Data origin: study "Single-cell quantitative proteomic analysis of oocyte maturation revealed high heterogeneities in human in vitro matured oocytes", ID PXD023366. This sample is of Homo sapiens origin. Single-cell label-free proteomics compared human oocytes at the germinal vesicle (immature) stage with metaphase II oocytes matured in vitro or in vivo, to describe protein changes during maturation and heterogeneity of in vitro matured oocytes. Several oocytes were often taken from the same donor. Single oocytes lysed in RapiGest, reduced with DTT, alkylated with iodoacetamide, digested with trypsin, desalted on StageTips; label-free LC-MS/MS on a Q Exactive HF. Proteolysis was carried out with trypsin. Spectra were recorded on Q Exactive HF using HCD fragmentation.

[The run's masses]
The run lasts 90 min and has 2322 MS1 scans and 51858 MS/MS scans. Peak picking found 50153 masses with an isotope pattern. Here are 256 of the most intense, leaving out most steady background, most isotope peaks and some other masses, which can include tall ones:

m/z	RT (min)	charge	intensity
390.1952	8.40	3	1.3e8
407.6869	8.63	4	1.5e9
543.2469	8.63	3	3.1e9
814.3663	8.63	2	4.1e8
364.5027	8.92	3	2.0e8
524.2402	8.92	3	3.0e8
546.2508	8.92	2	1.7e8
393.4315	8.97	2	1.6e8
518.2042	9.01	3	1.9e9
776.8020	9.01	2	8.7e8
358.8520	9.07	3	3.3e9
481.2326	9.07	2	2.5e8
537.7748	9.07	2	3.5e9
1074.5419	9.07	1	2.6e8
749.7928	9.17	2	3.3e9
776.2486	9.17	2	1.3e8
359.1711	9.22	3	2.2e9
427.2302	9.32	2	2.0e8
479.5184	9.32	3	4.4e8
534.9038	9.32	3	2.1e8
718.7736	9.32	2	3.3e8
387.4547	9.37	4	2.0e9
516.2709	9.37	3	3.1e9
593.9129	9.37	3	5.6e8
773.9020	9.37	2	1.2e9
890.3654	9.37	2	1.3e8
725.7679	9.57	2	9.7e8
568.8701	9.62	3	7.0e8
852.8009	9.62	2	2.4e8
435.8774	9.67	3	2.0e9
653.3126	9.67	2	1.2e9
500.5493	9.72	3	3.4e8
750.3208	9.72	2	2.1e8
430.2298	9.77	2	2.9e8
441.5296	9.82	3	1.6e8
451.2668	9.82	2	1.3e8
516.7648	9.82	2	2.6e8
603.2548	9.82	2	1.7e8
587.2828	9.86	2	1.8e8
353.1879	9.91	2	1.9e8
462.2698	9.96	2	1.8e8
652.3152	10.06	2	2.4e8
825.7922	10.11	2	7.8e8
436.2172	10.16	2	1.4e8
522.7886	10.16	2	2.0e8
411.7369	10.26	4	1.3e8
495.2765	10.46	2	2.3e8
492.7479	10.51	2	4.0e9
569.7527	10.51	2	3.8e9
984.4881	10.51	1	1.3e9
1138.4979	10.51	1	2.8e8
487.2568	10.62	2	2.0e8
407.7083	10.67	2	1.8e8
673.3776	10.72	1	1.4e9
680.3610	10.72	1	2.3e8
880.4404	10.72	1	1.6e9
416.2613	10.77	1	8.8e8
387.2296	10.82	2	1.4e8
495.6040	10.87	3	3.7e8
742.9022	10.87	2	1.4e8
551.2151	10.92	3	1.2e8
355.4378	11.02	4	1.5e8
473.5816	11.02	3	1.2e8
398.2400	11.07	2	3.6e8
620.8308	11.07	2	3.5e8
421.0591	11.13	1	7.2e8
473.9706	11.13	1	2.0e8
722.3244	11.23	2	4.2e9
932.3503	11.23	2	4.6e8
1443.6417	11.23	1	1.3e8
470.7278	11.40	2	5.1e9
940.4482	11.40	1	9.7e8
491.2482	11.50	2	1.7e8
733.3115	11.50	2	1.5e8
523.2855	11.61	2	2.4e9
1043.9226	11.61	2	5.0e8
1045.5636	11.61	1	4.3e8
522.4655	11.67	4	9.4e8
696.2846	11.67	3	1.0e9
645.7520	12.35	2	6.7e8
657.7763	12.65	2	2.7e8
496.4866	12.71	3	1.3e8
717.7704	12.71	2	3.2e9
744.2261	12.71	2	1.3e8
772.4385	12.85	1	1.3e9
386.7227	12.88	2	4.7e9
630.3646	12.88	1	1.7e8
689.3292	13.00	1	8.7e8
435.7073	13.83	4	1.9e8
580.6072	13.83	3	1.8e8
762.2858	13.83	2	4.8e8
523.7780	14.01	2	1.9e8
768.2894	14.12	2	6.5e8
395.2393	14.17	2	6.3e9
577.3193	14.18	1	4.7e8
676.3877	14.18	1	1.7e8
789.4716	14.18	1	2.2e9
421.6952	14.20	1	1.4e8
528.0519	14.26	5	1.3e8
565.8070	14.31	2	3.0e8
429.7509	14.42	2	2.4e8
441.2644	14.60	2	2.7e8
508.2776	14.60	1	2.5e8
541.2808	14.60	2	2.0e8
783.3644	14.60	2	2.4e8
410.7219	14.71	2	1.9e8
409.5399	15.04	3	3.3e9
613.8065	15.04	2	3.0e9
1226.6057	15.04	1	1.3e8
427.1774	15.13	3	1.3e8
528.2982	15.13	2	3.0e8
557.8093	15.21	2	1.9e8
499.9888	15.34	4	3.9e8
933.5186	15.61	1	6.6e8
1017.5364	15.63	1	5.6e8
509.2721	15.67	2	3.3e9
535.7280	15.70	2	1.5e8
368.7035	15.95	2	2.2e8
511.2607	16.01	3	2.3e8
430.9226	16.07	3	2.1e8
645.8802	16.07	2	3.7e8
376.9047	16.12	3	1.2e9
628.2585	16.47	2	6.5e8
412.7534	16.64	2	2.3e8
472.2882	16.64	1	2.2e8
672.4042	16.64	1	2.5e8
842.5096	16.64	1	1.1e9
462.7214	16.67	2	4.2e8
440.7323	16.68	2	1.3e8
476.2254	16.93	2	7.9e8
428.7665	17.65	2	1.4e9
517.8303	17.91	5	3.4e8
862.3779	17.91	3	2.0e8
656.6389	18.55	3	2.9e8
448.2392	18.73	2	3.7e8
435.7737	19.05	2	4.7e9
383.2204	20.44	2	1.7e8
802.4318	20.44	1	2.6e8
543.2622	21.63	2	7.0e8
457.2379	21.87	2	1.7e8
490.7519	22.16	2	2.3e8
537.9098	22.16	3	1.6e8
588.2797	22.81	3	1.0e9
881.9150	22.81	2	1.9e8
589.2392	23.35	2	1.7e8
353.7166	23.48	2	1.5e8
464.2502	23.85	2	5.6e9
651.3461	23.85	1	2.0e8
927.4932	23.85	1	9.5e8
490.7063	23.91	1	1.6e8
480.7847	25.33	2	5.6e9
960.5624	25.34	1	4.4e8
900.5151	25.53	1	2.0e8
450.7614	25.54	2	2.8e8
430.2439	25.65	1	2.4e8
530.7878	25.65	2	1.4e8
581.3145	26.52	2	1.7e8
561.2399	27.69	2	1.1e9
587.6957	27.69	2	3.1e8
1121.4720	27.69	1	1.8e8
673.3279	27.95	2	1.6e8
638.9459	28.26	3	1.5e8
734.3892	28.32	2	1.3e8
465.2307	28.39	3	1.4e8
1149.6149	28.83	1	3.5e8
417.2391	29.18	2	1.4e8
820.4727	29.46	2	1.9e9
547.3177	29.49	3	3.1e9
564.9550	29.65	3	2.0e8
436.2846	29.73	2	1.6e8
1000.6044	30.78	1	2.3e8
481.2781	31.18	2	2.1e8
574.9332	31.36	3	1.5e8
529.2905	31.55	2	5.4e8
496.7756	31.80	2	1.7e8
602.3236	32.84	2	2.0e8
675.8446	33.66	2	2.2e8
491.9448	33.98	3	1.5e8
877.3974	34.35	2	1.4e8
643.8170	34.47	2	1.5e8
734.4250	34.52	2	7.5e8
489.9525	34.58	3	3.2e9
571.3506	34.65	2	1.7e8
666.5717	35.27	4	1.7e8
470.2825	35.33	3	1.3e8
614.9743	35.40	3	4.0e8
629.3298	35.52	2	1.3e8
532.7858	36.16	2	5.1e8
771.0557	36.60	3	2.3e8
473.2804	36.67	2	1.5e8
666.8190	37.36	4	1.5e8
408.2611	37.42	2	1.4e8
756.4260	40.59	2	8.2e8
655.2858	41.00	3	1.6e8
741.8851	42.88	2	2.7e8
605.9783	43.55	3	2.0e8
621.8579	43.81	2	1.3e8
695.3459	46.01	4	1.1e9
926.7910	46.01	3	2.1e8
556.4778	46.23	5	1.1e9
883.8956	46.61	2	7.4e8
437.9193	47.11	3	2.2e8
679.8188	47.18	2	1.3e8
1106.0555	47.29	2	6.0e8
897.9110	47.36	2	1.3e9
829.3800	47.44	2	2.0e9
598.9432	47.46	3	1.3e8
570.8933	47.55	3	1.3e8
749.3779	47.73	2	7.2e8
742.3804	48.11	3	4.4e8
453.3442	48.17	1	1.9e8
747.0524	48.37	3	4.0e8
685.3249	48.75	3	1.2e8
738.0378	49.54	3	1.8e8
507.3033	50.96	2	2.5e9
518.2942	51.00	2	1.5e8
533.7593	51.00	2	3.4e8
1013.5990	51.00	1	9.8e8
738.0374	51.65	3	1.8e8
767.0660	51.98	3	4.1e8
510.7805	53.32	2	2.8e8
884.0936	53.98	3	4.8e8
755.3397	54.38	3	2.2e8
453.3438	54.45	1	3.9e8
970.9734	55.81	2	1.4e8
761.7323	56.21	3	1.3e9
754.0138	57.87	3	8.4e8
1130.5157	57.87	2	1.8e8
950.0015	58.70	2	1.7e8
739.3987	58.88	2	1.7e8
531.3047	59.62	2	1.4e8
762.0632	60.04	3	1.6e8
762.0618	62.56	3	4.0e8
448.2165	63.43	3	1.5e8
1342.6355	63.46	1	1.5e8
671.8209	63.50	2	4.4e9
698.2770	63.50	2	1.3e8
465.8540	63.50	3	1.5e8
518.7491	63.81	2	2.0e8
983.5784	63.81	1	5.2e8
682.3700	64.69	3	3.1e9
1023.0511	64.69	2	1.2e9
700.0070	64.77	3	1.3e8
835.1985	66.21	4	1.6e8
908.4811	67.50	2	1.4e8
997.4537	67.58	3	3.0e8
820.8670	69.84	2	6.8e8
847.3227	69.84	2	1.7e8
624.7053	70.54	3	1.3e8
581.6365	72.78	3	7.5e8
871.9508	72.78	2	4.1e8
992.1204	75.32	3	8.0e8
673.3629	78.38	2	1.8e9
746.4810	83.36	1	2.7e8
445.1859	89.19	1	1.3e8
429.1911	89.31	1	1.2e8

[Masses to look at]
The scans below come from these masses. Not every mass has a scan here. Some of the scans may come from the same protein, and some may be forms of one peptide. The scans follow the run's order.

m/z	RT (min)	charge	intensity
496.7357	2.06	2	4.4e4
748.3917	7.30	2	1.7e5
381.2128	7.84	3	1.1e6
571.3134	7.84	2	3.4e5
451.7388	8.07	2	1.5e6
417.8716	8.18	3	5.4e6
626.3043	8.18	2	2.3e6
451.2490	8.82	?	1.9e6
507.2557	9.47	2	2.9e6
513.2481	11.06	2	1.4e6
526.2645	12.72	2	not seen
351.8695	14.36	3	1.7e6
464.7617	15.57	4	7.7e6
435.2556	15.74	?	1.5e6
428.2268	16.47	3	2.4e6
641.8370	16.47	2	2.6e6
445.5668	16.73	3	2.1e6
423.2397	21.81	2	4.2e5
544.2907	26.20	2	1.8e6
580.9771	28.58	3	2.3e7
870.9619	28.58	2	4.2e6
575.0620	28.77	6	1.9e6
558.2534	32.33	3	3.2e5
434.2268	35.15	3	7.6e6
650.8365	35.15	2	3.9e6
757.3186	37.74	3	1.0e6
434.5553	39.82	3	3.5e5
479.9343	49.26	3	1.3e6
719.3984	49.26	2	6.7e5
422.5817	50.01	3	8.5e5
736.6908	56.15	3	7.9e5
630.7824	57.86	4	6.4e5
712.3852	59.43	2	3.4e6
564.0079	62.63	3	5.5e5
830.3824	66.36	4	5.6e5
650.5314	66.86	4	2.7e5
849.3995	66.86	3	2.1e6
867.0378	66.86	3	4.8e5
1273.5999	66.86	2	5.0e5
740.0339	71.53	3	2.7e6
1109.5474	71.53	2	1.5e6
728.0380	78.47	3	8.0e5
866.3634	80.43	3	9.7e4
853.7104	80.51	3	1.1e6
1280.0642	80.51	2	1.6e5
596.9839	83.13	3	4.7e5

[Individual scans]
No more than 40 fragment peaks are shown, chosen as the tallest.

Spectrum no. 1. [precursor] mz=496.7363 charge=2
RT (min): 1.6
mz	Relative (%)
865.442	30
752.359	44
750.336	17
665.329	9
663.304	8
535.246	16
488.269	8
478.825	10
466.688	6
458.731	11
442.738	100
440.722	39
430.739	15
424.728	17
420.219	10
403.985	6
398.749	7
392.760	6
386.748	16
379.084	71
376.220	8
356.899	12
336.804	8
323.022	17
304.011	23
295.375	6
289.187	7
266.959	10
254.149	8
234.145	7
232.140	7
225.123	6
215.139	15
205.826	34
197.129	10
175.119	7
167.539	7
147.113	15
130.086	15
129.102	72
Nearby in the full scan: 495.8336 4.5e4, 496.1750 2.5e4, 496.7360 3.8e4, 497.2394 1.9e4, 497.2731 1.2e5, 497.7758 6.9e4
Fragment matches: 175.119 y1 +R, 232.140 y2 +G, 420.219 y4 +ST, 535.246 y5 +D, 663.304 y6 +Q, 750.336 y7 +S, 225.123 b2-H2O, 215.139 a2
Call: ELSQDSTGR - 0.90

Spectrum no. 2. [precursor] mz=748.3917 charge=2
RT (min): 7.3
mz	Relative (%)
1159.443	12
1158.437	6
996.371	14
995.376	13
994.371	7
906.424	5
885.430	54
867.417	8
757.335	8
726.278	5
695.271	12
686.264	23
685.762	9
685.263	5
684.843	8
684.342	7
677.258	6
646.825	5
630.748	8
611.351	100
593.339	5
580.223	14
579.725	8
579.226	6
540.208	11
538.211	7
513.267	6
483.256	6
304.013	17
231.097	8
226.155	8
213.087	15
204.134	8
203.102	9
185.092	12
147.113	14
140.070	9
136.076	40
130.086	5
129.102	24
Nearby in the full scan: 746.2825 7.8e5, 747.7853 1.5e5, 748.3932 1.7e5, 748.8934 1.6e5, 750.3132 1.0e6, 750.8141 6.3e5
Fragment matches: 147.113 y1 +K, 204.134 y2 +G, 611.351 y6, 684.342 y13^2, 226.155 b2 +KP, 513.267 b5 +SEA, 885.430 b8 +KED, 646.825 b12^2, 129.102 y1-H2O, 130.086 y1-NH3, 483.256 y9-H2O^2, 867.417 b8-H2O, 185.092 int. PS, 213.087 int. DP, 684.843 y13^2+i
Call: KPSEAKEDPPNVGK - 0.90

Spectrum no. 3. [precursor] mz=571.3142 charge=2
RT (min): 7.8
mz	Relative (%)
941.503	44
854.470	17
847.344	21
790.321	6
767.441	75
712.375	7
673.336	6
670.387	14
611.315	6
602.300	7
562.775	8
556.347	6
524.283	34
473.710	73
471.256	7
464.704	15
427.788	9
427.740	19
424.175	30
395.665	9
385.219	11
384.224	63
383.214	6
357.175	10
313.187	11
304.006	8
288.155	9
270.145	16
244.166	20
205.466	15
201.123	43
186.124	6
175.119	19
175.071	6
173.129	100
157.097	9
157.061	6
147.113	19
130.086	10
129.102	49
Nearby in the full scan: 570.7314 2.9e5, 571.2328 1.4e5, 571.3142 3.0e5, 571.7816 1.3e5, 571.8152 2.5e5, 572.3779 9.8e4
Fragment matches: 147.113 y1 +K, 244.166 y2 +P, 556.347 y5 +PSK, 670.387 y7 +GG, 767.441 y8 +P, 384.224 y8^2, 854.470 y9 +S, 427.740 y9^2, 941.503 y10 +S, 471.256 y10^2, 201.123 b2 +SL, 288.155 b3 +S, 129.102 y1-H2O, 130.086 y1-NH3, 270.145 b3-H2O, 357.175 b4-H2O, 173.129 a2, 157.061 int. SS-H2O, 175.071 int. SS, 313.187 int. PSK, 524.283 int. PGGPSK
Call: SLSSPGGPSKPK - 0.99

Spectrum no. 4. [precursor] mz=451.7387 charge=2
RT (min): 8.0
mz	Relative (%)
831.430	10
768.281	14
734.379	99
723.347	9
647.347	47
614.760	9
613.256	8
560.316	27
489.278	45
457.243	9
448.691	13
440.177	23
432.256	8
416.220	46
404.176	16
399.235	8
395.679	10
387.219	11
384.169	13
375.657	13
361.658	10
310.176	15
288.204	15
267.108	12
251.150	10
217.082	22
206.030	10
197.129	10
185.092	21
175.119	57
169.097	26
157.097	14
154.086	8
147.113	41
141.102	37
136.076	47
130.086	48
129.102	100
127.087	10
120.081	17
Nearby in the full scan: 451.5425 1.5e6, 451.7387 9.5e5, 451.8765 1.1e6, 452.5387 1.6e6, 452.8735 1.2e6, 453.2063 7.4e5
Fragment matches: 175.119 y1 +R, 432.256 y4 +GLS, 489.278 y5 +G, 560.316 y6 +A, 647.347 y7 +S, 734.379 y8 +S, 831.430 y9 +P, 416.220 y9^2, 169.097 b2 +AP, 141.102 a2, 157.097 int. PS-CO, 185.092 int. PS
Call: APSSAGGLSR - 0.99

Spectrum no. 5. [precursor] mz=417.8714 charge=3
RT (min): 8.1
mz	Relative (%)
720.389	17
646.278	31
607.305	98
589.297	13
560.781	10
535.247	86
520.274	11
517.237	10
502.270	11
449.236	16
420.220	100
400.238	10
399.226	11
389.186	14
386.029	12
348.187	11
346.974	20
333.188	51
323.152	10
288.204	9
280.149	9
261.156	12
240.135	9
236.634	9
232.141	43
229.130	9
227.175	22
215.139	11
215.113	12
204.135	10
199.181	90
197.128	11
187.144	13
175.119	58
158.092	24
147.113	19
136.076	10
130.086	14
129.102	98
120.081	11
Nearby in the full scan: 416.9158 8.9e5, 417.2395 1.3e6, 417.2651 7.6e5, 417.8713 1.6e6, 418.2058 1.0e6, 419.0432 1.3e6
Against scan 1, this peptide measures about 259.13 Da heavier. Recurring here: that scan's y1, y2, y4 and y5.
Fragment matches: 175.119 y1 +R, 232.141 y2 +G, 333.188 y3 +T, 420.220 y4 +S, 535.247 y5 +D, 560.781 y10^2, 389.186 b3 +MKE, 502.270 b4 +L, 589.297 b5 +S, 158.092 y1-NH3, 215.113 y2-NH3, 517.237 y5-H2O, 646.278 y6-NH3, 323.152 y6-H2O^2
Call: MKELSQDSTGR - 0.99
Probably co-isolated: LLSATSNK (2+), giving 147.113 y1, 227.175 b2, 261.156 y2, 348.187 y3, 449.236 y4, 520.274 y5, 607.305 y6, 720.389 y7

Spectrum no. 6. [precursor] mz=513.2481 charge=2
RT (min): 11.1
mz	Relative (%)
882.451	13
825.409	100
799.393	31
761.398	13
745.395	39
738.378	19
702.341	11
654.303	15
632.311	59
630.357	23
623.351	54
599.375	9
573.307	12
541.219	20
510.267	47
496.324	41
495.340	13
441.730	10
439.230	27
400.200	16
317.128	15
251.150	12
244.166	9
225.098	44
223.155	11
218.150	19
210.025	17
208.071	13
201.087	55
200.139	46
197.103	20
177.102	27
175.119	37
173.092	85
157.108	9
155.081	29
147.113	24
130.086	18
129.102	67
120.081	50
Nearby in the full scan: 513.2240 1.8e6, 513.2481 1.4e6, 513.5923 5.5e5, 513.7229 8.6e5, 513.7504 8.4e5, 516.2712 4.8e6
Fragment matches: 175.119 y1 +R, 439.230 y3 +YT, 510.267 y4 +A, 623.351 y5 +L, 738.378 y6 +D, 825.409 y7 +S, 201.087 b2 +AE, 157.108 y1-H2O, 173.092 a2
Call: AESDLAYTR - 0.99

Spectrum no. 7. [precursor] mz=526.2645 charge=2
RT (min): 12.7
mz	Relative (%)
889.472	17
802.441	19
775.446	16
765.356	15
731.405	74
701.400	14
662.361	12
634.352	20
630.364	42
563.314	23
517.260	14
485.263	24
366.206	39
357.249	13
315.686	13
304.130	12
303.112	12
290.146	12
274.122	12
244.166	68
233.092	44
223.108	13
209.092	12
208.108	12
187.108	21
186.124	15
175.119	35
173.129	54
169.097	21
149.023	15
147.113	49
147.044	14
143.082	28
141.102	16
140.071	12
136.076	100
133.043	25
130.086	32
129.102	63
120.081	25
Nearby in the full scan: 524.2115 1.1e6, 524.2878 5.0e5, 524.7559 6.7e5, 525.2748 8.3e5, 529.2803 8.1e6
Fragment matches: 175.119 y1 +R, 208.108 b2-H2O, 209.092 b2-NH3, 517.260 precursor-H2O^2, 136.076 imm Y
Call: QPIYM(+15.99)EVR - 0.60

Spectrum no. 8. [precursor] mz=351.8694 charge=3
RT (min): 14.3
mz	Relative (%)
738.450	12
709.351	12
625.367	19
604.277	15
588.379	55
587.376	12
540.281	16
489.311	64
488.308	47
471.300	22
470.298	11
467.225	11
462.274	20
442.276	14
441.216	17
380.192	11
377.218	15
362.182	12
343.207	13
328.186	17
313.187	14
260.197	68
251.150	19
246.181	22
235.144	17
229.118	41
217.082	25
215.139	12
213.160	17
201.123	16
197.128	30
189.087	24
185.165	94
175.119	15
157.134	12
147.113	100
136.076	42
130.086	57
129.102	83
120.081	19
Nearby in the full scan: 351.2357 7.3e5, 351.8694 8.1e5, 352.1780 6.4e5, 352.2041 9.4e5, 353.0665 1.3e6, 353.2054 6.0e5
Fragment matches: 147.113 y1 +K, 246.181 y2 +V, 488.308 y4 +LE, 625.367 y5 +H, 313.187 y5^2, 738.450 y6 +L, 129.102 y1-H2O, 130.086 y1-NH3, 470.298 y4-H2O, 362.182 int. ELH-H2O, 380.192 int. ELH, 467.225 int. SELH
Call: VSELHLEVK - 0.99

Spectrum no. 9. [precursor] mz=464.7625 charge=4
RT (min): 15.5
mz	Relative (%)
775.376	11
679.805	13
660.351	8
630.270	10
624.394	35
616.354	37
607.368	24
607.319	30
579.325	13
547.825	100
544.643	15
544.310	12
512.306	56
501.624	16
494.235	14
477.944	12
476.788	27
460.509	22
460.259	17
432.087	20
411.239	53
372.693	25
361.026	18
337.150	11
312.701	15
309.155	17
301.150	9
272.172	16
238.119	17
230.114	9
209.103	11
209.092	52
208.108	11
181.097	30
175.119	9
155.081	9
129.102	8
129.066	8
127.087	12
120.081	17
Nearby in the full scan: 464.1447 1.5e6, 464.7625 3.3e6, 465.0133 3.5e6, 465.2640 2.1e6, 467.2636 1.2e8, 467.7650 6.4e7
Fragment matches: 175.119 y1 +R, 272.172 y2 +P, 624.394 y5 +PVR, 312.701 y5^2, 476.788 y9^2, 512.306 y10^2 +A, 547.825 y11^2 +A, 616.354 y12^2 +H, 411.239 y12^3, 477.944 y14^3 +SL, 501.624 y15^3 +A, 544.310 y17^3 +GA, 607.368 y5-NH3, 208.108 b2-H2O, 209.092 b2-NH3, 337.150 b4-NH3, 494.235 b6-H2O, 607.319 b7-H2O, 372.693 b8-H2O^2, 460.259 precursor-H2O^4, 460.509 precursor-NH3^4, 127.087 int. PG-CO, 129.066 int. GA, 155.081 int. PG, 209.103 int. HA, 230.114 int. AAS, 301.150 int. AASA, 544.643 y17^3+i
Call: QPGAASLHAASAAVPVRPR - 0.99

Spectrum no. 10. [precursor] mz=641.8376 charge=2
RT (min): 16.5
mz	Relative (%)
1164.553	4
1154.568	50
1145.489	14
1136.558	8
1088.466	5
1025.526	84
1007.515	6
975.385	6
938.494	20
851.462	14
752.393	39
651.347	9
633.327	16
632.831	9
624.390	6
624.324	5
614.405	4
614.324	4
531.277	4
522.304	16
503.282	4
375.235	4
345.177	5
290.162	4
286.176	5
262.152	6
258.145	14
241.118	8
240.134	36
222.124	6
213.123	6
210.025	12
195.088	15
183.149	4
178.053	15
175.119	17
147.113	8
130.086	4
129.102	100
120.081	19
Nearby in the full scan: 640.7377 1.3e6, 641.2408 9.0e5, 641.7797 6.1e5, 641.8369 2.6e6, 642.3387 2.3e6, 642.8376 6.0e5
Fragment matches: 175.119 y1 +R, 262.152 y2 +S, 375.235 y3 +I, 522.304 y4 +F, 651.347 y5 +E, 752.393 y6 +T, 851.462 y7 +V, 938.494 y8 +S, 1025.526 y9 +S, 1154.568 y10 +E, 258.145 b2 +KE, 345.177 b3 +S, 531.277 b5 +SV, 1007.515 y9-H2O, 1136.558 y10-H2O, 240.134 b2-H2O, 241.118 b2-NH3, 503.282 a5, 632.831 precursor-H2O^2, 633.327 precursor-NH3^2, 120.081 imm F
Call: KESSVTEFISR - 0.99

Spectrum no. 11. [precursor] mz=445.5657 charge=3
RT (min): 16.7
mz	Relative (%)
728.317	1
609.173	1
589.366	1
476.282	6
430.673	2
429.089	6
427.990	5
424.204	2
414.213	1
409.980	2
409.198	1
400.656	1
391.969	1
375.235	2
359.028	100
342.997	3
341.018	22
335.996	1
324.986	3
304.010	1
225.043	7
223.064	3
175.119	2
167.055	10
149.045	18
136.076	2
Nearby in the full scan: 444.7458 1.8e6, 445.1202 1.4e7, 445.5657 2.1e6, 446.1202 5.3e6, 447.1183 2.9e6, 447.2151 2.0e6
Fragment matches: 175.119 y1 +R, 375.235 y3 +SL, 476.282 y4 +T, 589.366 y5 +I, 414.213 b3 +YLH, 728.317 b6-H2O, 136.076 imm Y
Call: YLHC(+57.02)ATITSLR - 0.90

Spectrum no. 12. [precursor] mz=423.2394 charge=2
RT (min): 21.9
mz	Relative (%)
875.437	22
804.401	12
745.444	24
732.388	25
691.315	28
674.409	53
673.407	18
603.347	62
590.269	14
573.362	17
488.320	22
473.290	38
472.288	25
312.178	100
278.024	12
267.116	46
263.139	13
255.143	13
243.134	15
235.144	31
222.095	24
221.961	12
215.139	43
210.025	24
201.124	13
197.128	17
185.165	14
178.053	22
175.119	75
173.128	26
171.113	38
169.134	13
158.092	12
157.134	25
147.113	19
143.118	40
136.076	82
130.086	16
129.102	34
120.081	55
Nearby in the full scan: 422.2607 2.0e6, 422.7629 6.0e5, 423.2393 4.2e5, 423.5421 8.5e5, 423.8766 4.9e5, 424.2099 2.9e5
Fragment matches: 175.119 y1 +R, 488.320 y4 +ILS, 603.347 y5 +D, 732.388 y6 +E, 243.134 b2 +LE, 158.092 y1-NH3, 215.139 a2
Call: LEDILSR - 0.85 / IEDKVNK - 0.05 / IEDLISR - 0.05

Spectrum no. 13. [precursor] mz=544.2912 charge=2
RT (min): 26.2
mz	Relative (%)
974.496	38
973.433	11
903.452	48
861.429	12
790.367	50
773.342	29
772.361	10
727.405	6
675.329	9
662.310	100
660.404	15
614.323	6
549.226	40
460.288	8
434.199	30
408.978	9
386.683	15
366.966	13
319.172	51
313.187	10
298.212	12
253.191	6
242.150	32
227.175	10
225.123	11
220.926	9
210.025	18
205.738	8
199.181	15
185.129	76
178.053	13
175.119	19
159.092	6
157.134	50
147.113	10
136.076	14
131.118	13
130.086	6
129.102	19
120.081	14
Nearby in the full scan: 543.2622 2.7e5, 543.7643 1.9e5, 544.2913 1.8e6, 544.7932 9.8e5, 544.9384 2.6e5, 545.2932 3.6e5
Fragment matches: 175.119 y1 +R, 319.172 y3 +GS, 434.199 y4 +D, 549.226 y5 +D, 662.310 y6 +L, 790.367 y7 +Q, 903.452 y8 +L, 974.496 y9 +A, 185.129 b2 +IA, 298.212 b3 +L, 772.361 y7-H2O, 773.342 y7-NH3, 386.683 y7-H2O^2, 157.134 a2, 242.150 int. LQ, 313.187 int. ALQ
Call: IALQLDDGSR - 0.99

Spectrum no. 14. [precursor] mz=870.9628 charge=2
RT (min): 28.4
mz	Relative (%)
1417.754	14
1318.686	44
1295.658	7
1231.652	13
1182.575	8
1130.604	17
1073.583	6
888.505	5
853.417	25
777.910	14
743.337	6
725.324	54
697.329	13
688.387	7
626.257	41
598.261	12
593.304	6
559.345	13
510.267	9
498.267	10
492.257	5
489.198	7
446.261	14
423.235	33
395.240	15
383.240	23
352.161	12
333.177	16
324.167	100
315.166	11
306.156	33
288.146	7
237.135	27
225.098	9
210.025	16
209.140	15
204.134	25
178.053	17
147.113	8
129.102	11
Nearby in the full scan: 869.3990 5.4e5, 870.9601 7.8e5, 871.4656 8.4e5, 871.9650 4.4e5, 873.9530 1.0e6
Fragment matches: 147.113 y1 +K, 204.134 y2 +G, 333.177 y3 +E, 446.261 y4 +L, 559.345 y5 +L, 688.387 y6 +E, 888.505 y8 +SL, 1073.583 y11 +GGA, 1130.604 y12 +G, 1231.652 y13 +T, 1318.686 y14 +S, 1417.754 y15 +V, 777.910 y16^2 +H, 324.167 b3 +VSH, 423.235 b4 +V, 510.267 b5 +S, 853.417 b10, 1182.575 b13 +SLE, 1295.658 b14 +L, 129.102 y1-H2O, 315.166 y3-H2O, 306.156 b3-H2O, 492.257 b5-H2O, 593.304 b6-H2O, 395.240 a4, 209.140 int. HV-CO, 225.098 int. SH, 237.135 int. HV
Call: VSHVSTGGGASLELLEGK - 0.99

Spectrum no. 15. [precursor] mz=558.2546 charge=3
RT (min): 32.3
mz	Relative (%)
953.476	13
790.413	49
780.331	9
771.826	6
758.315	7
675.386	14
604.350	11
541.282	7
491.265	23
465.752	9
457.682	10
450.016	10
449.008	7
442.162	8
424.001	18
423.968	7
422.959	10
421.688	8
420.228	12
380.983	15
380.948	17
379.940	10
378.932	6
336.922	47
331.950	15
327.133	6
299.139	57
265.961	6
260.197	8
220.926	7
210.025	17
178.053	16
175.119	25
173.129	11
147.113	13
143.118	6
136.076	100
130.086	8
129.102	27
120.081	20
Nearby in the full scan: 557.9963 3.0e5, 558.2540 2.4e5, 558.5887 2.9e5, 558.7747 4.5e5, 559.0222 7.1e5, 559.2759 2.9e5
Fragment matches: 175.119 y1 +R, 541.282 y5, 780.331 y14^2, 771.826 y14-NH3^2, 143.118 a2, 120.081 imm F, 136.076 imm Y
Call: LGDVYVNDAFGTAHR with a potassium ion in place of a proton (+37.956 Da); the site is not settled - 0.25

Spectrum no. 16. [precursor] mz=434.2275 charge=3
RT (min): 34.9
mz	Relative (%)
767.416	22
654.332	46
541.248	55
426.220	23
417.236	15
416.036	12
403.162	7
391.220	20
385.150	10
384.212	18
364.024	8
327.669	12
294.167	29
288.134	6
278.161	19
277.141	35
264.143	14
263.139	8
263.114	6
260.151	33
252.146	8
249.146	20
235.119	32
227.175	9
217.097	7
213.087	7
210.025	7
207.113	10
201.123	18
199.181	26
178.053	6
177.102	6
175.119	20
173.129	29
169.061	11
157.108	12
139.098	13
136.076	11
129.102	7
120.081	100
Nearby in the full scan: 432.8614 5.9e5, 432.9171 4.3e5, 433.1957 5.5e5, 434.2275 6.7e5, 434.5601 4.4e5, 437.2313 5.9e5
Fragment matches: 175.119 y1 +R, 426.220 y3 +NH, 541.248 y4 +D, 654.332 y5 +I, 327.669 y5^2, 767.416 y6 +L, 384.212 y6^2, 157.108 y1-H2O, 294.167 y2-H2O, 169.061 b2-H2O, 403.162 b4-H2O, 173.129 int. SL-CO, 199.181 int. LL-CO, 201.123 int. SL, 227.175 int. LL, 120.081 imm F
Call: EGFSLLIDNHR - 0.99

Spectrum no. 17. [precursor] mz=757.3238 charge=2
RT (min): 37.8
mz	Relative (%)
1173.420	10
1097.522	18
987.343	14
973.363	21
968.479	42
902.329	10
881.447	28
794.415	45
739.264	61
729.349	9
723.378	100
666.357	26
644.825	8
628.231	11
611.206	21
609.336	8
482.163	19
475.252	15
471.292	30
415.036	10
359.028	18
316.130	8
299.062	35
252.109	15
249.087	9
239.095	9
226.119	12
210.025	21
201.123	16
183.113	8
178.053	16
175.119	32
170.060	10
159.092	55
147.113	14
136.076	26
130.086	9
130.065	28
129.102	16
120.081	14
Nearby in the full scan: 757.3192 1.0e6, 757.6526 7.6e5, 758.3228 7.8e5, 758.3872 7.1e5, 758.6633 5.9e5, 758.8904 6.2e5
Fragment matches: 147.113 y1 +K, 471.292 y4 +PQV, 129.102 y1-H2O, 130.086 y1-NH3, 120.081 imm F
Call: VNEEEEFIPQVK plus an iron(III) ion in place of three protons (+52.911 Da), site not determined - 0.40

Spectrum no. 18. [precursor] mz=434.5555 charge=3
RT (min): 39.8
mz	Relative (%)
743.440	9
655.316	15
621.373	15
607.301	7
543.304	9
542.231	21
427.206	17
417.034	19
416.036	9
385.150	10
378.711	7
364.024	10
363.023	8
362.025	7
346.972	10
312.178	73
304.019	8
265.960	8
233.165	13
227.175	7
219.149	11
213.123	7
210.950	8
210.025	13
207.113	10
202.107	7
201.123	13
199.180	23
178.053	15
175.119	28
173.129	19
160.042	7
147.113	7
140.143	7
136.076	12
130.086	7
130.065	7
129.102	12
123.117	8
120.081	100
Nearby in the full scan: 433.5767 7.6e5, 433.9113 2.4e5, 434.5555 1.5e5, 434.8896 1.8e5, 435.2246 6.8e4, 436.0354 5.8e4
Against scan 16, the neutral mass is about 0.98 Da heavier. Recurring here: that scan's y1. Moved by the same mass: that scan's y3 to 427.206, y4 to 542.231, y5 to 655.316.
Fragment matches: 175.119 y1 +R, 312.178 y2 +H, 427.206 y3 +N(+0.98), 542.231 y4 +D, 655.316 y5 +I, 173.129 int. SL-CO, 199.180 int. LL-CO, 201.123 int. SL, 227.175 int. LL, 120.081 imm F
Call: EGFSLLIDN(+0.98)HR - 0.99

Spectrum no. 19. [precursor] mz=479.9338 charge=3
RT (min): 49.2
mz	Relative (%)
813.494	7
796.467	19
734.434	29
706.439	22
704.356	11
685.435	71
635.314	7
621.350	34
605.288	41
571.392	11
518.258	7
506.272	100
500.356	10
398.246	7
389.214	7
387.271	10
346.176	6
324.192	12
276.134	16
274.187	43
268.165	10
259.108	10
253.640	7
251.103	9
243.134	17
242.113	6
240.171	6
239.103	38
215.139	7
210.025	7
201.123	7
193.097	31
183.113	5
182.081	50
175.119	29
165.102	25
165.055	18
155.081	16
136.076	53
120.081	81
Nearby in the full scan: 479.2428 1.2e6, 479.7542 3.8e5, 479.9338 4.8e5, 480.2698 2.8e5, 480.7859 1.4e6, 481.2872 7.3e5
Fragment matches: 175.119 y1 +R, 274.187 y2 +V, 389.214 y3 +D, 518.258 y4 +E, 605.288 y5 +S, 704.356 y6 +V, 621.350 b5, 734.434 b6 +L, 706.439 a6, 120.081 imm F
Call: RFLFGLVSEDVR - 0.99
Probably co-isolated: FQNALLVR (2+), giving 276.134 b2, 387.271 y3, 500.356 y4, 571.392 y5, 685.435 y6, 813.494 y7

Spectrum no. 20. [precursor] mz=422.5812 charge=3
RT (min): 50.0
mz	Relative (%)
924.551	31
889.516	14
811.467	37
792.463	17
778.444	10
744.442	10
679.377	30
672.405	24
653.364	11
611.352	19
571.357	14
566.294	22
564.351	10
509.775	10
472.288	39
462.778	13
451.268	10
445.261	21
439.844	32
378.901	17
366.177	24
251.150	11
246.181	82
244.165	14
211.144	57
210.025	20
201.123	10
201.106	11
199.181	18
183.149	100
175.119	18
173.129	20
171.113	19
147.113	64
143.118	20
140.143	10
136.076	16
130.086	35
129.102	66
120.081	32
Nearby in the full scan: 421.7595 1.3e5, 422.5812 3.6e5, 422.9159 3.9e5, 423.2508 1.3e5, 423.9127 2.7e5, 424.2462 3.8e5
Fragment matches: 147.113 y1 +K, 246.181 y2 +V, 611.352 y5 +HLD, 811.467 y7 +SL, 924.551 y8 +L, 462.778 y8^2, 378.901 y10^3 +PL, 129.102 y1-H2O, 130.086 y1-NH3, 201.106 a2, 366.177 int. HLD, 451.268 int. LSLH
Call: MPLLSLHLDVK - 0.99

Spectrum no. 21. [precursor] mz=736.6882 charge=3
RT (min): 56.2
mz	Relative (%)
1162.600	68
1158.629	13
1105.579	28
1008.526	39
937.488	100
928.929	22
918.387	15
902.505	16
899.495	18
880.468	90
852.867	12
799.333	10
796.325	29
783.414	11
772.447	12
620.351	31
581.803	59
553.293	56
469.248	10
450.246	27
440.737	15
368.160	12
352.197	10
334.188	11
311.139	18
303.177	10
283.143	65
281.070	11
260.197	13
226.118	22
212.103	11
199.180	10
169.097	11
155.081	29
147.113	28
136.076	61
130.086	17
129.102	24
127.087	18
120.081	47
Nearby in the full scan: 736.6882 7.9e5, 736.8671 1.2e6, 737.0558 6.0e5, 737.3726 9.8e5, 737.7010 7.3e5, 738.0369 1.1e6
Fragment matches: 147.113 y1 +K, 260.197 y2 +I, 796.325 b12^2, 852.867 b13^2 +L, 129.102 y1-H2O, 130.086 y1-NH3, 120.081 imm F, 136.076 imm Y
Call: EPYQEMKFFIPQLIMIK plus an iron(III) ion in place of three protons (+52.911 Da), site not determined - 0.40

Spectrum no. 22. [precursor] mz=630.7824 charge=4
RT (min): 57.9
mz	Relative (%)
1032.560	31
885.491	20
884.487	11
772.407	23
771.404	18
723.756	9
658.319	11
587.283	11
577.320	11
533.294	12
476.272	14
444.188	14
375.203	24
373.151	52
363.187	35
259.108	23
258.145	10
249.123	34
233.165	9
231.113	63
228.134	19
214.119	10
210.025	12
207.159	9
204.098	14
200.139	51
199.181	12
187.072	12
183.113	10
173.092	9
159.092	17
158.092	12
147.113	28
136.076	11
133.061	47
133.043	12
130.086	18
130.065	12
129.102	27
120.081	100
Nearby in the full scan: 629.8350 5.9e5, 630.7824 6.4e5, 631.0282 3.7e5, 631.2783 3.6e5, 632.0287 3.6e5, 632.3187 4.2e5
Fragment matches: none
Call: unknown

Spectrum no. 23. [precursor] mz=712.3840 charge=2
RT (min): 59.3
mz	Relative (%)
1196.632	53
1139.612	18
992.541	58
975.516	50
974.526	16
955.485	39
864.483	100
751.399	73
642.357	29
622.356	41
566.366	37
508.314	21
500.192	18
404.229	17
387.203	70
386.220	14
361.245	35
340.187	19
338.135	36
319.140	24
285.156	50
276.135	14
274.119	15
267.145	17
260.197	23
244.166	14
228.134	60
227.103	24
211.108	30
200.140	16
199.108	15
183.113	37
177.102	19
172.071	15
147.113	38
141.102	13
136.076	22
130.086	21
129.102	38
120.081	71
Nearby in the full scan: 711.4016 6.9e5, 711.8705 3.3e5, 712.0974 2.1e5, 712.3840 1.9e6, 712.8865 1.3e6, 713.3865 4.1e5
Fragment matches: 147.113 y1 +K, 260.197 y2 +L, 361.245 y3 +T, 508.314 y4 +F, 622.356 y5 +N, 751.399 y6 +E, 864.483 y7 +L, 992.541 y8 +Q, 1139.612 y9 +F, 1196.632 y10 +G, 228.134 b2 +LN, 285.156 b3 +G, 129.102 y1-H2O, 130.086 y1-NH3, 974.526 y8-H2O, 975.516 y8-NH3, 211.108 b2-NH3, 267.145 b3-H2O, 200.140 a2, 172.071 int. NG, 276.135 int. FQ, 319.140 int. NGF, 120.081 imm F
Call: LNGFQLENFTLK - 0.99

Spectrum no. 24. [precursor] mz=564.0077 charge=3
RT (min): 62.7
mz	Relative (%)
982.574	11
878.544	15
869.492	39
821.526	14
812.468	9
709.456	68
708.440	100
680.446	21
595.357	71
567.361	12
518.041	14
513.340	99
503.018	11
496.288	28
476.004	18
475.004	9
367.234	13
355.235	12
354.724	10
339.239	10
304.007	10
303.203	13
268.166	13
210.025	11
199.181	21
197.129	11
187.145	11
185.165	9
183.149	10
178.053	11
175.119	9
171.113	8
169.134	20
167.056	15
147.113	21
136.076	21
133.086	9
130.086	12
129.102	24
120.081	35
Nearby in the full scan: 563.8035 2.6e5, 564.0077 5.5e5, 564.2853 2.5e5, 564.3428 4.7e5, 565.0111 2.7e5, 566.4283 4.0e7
Fragment matches: 147.113 y1 +K, 303.203 y3 +GV, 513.340 y5 +PL, 709.456 y7 +PV, 355.235 y7^2, 812.468 y8 +C, 869.492 y9 +G, 982.574 y10 +L, 496.288 b4, 595.357 b5 +V, 708.440 b6 +L, 354.724 b6^2, 821.526 b7 +L, 878.544 b8 +G, 129.102 y1-H2O, 130.086 y1-NH3, 175.119 b3-H2O^2, 567.361 a5, 680.446 a6, 169.134 int. PV-CO, 171.113 int. LG, 197.129 int. PV, 268.166 int. PLG, 367.234 int. VPLG
Call: RPLEVLLGCPVPLGVK - 0.99

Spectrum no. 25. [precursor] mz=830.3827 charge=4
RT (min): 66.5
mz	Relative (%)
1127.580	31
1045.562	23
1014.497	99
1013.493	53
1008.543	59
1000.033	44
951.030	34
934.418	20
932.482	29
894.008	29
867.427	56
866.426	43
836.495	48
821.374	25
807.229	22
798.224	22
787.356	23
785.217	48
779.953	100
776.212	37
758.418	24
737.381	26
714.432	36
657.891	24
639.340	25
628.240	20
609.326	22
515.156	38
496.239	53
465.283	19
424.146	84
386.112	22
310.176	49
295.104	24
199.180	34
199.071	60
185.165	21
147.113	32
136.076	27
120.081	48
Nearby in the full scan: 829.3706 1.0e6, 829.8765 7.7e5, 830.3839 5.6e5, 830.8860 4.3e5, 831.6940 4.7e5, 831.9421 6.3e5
Fragment matches: 147.113 y1 +K, 496.239 b5, 787.356 b7 +YQ, 934.418 b8 +F, 120.081 imm F, 136.076 imm Y
Call: HGAVMYQFFC(+57.02)PAMQVEETQGLSASTIC(+57.02)QK - 0.60

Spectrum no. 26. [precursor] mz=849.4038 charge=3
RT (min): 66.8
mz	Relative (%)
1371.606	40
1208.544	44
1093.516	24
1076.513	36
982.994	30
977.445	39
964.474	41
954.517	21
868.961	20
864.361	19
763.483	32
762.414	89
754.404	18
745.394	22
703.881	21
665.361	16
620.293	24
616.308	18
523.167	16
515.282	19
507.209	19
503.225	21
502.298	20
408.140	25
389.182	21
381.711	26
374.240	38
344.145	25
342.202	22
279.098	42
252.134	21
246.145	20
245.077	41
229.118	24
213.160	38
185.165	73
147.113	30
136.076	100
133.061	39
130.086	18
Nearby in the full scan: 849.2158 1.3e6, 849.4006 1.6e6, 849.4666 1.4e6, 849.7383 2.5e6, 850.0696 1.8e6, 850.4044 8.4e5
Fragment matches: 147.113 y1 +K, 374.240 y3 +NI, 502.298 y4 +Q, 665.361 y5 +Y, 762.414 y6 +P, 381.711 y6^2, 964.474 y8 +DS, 1093.516 y9 +E, 1208.544 y10 +D, 1371.606 y11 +Y, 213.160 b2 +LV, 342.202 b3 +E, 620.293 b5 +YD, 977.445 b8 +IDE, 1076.513 b9 +V, 130.086 y1-NH3, 745.394 y6-NH3, 185.165 a2, 229.118 int. VE, 245.077 int. DE, 279.098 int. YD, 344.145 int. DID, 389.182 int. PYQ, 408.140 int. EYD, 503.225 int. PYQN, 507.209 int. VEYD, 523.167 int. YDED, 616.308 int. PYQNI, 136.076 imm Y
Call: LVEYDIDEVVYDEDSPYQNIK - 0.99

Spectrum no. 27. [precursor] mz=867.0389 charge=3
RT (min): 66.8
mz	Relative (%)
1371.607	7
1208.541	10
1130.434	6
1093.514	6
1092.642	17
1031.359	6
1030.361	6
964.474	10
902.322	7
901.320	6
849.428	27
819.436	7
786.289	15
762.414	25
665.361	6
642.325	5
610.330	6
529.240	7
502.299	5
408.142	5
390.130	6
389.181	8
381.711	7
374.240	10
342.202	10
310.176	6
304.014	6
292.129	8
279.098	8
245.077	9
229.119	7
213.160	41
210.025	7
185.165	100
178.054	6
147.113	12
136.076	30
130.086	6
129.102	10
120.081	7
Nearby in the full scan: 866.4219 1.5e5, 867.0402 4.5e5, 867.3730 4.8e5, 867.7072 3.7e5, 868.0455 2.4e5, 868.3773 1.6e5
Compared with scan 26, this peptide measures about 52.91 Da heavier. The peaks in common include that scan's y4, y5, y6, y6^2, y8, y9, y10 and y11. Shifted by that mass: scan 26's b8 to 1030.361.
Fragment matches: 147.113 y1 +K, 374.240 y3 +NI, 502.299 y4 +Q, 665.361 y5 +Y, 762.414 y6 +P, 381.711 y6^2, 964.474 y8 +DS, 1093.514 y9 +E, 1208.541 y10 +D, 1371.607 y11 +Y, 213.160 b2 +LV, 342.202 b3 +E, 786.289 b6 +YD(+52.91)I, 901.320 b7 +D, 1030.361 b8 +E, 129.102 y1-H2O, 130.086 y1-NH3, 185.165 a2, 229.119 int. VE, 245.077 int. DE, 279.098 int. YD, 292.129 int. YQ, 389.181 int. PYQ, 390.130 int. YDE-H2O, 408.142 int. YDE, 136.076 imm Y, 902.322 b7+i, 1031.359 b8+i
Call: LVEYDIDEVVYDEDSPYQNIK with an iron(III) ion in place of three protons (+52.911 Da); the site is not settled - 0.90

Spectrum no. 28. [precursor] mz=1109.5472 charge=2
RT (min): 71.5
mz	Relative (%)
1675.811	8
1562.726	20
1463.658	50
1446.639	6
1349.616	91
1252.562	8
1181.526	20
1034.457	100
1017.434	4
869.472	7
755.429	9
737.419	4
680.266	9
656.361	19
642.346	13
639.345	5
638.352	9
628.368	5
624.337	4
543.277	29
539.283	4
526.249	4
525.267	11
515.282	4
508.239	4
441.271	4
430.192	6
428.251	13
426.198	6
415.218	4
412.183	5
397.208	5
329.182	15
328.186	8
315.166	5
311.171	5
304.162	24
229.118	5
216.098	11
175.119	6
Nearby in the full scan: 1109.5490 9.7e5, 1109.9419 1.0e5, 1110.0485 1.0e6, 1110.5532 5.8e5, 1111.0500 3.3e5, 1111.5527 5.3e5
Fragment matches: 175.119 y1 +R, 304.162 y2 +E, 680.266 y5 +TC(+57.02)D, 1034.457 y9, 1181.526 y10 +F, 1252.562 y11 +A, 1349.616 y12 +P, 1463.658 y13 +N, 1562.726 y14 +V, 1675.811 y15 +L, 229.118 b2 +ID, 328.186 b3 +V, 415.218 b4 +S, 543.277 b5 +Q, 656.361 b6 +L, 755.429 b7 +V, 869.472 b8 +N, 1017.434 y9-NH3, 1446.639 y13-NH3, 397.208 b4-H2O, 525.267 b5-H2O, 526.249 b5-NH3, 638.352 b6-H2O, 737.419 b7-H2O, 515.282 a5, 628.368 a6, 216.098 int. SQ, 311.171 int. VNP, 315.166 int. VSQ, 329.182 int. SQL, 428.251 int. VSQL, 430.192 int. DVSQ
Call: IDVSQLVNPAFPGTVTC(+57.02)DER - 0.99

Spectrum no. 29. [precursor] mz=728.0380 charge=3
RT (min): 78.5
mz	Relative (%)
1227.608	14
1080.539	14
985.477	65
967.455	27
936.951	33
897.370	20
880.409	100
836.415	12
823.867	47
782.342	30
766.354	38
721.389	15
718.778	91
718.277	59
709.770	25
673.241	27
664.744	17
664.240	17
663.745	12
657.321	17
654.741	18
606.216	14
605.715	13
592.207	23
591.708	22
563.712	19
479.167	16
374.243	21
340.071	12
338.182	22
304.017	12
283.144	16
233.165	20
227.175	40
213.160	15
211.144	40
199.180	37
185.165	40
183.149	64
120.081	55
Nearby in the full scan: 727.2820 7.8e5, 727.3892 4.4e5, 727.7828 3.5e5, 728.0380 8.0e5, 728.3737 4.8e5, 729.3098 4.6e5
Fragment matches: 338.182 y2 +YR, 782.342 y7, 897.370 y8 +D, 766.354 y14^2, 823.867 y15^2 +D, 880.409 y16^2 +L, 936.951 y17^2 +L, 985.477 y18^2 +P, 657.321 y18^3, 213.160 b2 +LV, 185.165 a2
Call: LVPLLDTGDIIIDGGNSEYR and a sodium ion in place of a proton (+21.982 Da), position not fixed by the fragments - 0.40

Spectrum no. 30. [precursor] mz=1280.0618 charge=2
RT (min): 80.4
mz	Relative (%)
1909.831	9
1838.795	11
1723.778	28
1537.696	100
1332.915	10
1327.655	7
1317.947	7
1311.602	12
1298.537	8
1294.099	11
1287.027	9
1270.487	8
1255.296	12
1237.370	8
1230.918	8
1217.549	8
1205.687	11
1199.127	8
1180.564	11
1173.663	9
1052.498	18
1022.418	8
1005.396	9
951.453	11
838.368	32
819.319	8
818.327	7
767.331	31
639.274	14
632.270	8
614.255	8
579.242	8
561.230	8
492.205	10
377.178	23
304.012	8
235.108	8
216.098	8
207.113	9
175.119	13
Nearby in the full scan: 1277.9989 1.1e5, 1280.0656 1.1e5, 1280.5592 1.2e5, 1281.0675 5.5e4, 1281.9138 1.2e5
Fragment matches: 175.119 y1 +R, 377.178 y3 +SD, 492.205 y4 +D, 639.274 y5 +F, 767.331 y7 +GA, 838.368 y8 +A, 951.453 y9 +L, 1052.498 y10 +T, 1180.564 y11 +Q, 1311.602 y12 +M, 1537.696 y14 +PE, 1723.778 y15 +W, 1838.795 y16 +D, 1909.831 y17 +A, 235.108 b2 +SF, 579.242 b5 +ENT, 1022.418 b9, 561.230 b5-H2O, 632.270 b6-H2O, 818.327 b8-H2O, 819.319 b8-NH3, 1005.396 b9-NH3, 207.113 a2, 216.098 int. NT
Call: SFENTAADWPEMQTLAGAFDSDR - 0.99

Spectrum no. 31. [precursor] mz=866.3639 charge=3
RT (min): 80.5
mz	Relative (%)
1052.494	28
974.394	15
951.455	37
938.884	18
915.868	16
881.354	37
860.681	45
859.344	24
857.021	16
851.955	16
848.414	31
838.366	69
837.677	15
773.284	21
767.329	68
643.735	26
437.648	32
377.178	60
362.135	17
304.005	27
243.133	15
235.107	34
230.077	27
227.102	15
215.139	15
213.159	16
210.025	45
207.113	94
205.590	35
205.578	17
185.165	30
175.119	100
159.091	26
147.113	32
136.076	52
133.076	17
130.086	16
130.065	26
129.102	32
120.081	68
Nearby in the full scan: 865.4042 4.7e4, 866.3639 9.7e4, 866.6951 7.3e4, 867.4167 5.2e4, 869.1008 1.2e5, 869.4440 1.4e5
Fragment matches: 175.119 y1 +R, 377.178 y3 +SD, 767.329 y7, 838.366 y8 +A, 951.455 y9 +L, 1052.494 y10 +T, 938.884 y16^2, 974.394 y17^2 +A, 235.107 b2 +SF, 207.113 a2, 860.681 precursor-NH3^3, 215.139 int. TL, 227.102 int. PE, 120.081 imm F, 159.091 imm W
Call: SFENTAADWPEMQTLAGAFDSDR with a potassium ion in place of a proton (+37.956 Da); the site is not settled - 0.40

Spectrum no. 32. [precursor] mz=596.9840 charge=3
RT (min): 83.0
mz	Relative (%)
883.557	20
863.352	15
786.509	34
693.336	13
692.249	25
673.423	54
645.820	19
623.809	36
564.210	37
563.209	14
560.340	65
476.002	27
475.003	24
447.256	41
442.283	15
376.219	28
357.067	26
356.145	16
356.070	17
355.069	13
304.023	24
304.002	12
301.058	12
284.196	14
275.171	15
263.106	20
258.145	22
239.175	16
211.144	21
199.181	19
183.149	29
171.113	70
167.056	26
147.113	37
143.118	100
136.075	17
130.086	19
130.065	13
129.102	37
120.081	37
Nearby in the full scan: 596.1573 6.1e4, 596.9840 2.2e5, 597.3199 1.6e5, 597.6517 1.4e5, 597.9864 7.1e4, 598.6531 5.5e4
Fragment matches: 147.113 y1 +K, 275.171 y2 +Q, 376.219 y3 +T, 447.256 y4 +A, 560.340 y5 +L, 673.423 y6 +I, 786.509 y7 +L, 883.557 y8 +P, 442.283 y8^2, 171.113 b2 +GL, 284.196 b3 +L, 563.209 b5 +PE(+52.91), 692.249 b6 +E, 129.102 y1-H2O, 130.086 y1-NH3, 258.145 y2-NH3, 143.118 a2, 183.149 int. LP-CO, 211.144 int. LP
Call: GLLPEELTPLILATQK, carrying an iron(III) ion in place of three protons (+52.911 Da) at an undetermined site - 0.90

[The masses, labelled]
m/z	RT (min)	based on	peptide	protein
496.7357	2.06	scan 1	ELSQDSTGR	SMS
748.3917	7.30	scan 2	KPSEAKEDPPNVGK	H1-8
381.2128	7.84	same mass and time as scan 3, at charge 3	SLSSPGGPSKPK	ASPSCR1
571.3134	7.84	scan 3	SLSSPGGPSKPK	ASPSCR1
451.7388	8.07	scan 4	APSSAGGLSR	H1-8
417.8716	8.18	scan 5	MKELSQDSTGR	SMS
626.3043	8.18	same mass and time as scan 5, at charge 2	MKELSQDSTGR	SMS
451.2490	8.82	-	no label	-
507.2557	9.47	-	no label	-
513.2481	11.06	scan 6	AESDLAYTR	SMS
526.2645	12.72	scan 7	QPIYM(+15.99)EVR (uncertain)	ZP2, if the peptide is right
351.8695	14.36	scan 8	VSELHLEVK	PACSIN2
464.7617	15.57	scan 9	QPGAASLHAASAAVPVRPR	CCNI2
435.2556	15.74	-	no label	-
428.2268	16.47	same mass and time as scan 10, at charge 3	KESSVTEFISR	NLRP5
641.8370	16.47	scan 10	KESSVTEFISR	NLRP5
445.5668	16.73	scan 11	YLHC(+57.02)ATITSLR	CCNI2
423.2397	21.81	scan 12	LEDILSR	HECTD1 (or a close relative)
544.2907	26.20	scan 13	IALQLDDGSR	ASPSCR1
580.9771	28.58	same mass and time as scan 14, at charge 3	VSHVSTGGGASLELLEGK	PGK1 (or a close relative)
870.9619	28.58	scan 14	VSHVSTGGGASLELLEGK	PGK1 (or a close relative)
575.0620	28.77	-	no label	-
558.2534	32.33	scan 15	LGDVYVNDAFGTAHR with a potassium ion in place of a proton (+37.956 Da) (unlocalised) (only a guess)	PGK1 (or a close relative), if the peptide is right
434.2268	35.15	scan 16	EGFSLLIDNHR	ZP2
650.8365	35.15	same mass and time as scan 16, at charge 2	EGFSLLIDNHR	ZP2
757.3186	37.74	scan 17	VNEEEEFIPQVK plus an iron(III) ion in place of three protons (+52.911 Da), site not determined (only a guess)	CCNI2, if the peptide is right
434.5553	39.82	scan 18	EGFSLLIDN(+0.98)HR	ZP2
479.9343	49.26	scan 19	RFLFGLVSEDVR	NLRP5
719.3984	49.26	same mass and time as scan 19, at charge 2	RFLFGLVSEDVR	NLRP5
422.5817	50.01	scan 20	MPLLSLHLDVK	COMMD8
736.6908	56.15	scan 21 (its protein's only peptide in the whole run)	EPYQEMKFFIPQLIMIK plus an iron(III) ion in place of three protons (+52.911 Da), site not determined (only a guess)	DNAH3, if the peptide is right (rests on one peptide)
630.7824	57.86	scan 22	no label	-
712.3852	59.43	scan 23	LNGFQLENFTLK	IGF2BP3
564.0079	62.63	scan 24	RPLEVLLGCPVPLGVK	NLRP5
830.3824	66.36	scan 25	HGAVMYQFFC(+57.02)PAMQVEETQGLSASTIC(+57.02)QK (uncertain)	ZP2, if the peptide is right
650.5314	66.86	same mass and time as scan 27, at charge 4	LVEYDIDEVVYDEDSPYQNIK with an iron(III) ion in place of three protons (+52.911 Da) (unlocalised)	SMS
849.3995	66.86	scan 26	LVEYDIDEVVYDEDSPYQNIK	SMS
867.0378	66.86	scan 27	LVEYDIDEVVYDEDSPYQNIK + an iron(III) ion in place of three protons (+52.911 Da) (site open)	SMS
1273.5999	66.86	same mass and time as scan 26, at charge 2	LVEYDIDEVVYDEDSPYQNIK	SMS
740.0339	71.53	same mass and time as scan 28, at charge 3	IDVSQLVNPAFPGTVTC(+57.02)DER	ZP2
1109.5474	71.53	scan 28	IDVSQLVNPAFPGTVTC(+57.02)DER	ZP2
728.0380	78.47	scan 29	LVPLLDTGDIIIDGGNSEYR + a sodium ion in place of a proton (+21.982 Da) (site open) (only a guess)	PGD, if the peptide is right
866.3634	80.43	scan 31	SFENTAADWPEMQTLAGAFDSDR plus a potassium ion in place of a proton (+37.956 Da), site not determined (only a guess)	NLRP5, if the peptide is right
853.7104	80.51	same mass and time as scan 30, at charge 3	SFENTAADWPEMQTLAGAFDSDR	NLRP5
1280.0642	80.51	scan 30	SFENTAADWPEMQTLAGAFDSDR	NLRP5
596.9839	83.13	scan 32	GLLPEELTPLILATQK and an iron(III) ion in place of three protons (+52.911 Da), position not fixed by the fragments	ETFA

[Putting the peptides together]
- Scans 1, 5, 6, 26 and 27: 4 peptides of Spermine synthase (SMS, P52788). These scans cover residues 97-107, 131-151 and 171-179 of its 366 residues.
- Scans 2 and 4: 2 peptides of Histone H1.8 (H1-8, Q8IZA3). These scans cover residues 159-172 and 227-236 of its 346 residues.
- Scans 3 and 13: 2 peptides of Tether containing UBX domain for GLUT4 (ASPSCR1, Q9BZE9). These scans cover residues 94-103 and 272-283 of its 553 residues.
- Scans 9 and 11: 2 peptides of Cyclin-I2 (CCNI2, Q6ZMN8). These scans cover residues 61-79 and 191-201 of its 369 residues. Scan 17 may belong here too.
- Scans 10, 19, 24 and 30: 4 peptides of NACHT, LRR and PYD domains-containing protein 5 (NLRP5, P59047). These scans cover residues 252-274, 328-338 and 635-662 of its 1200 residues. Scan 31 may belong here too.
- Scans 16, 18 and 28: 2 peptides of Zona pellucida sperm-binding protein 2 (ZP2, Q05996). These scans cover residues 39-58 and 205-215 of its 745 residues. Scans 7 and 25 may belong here too.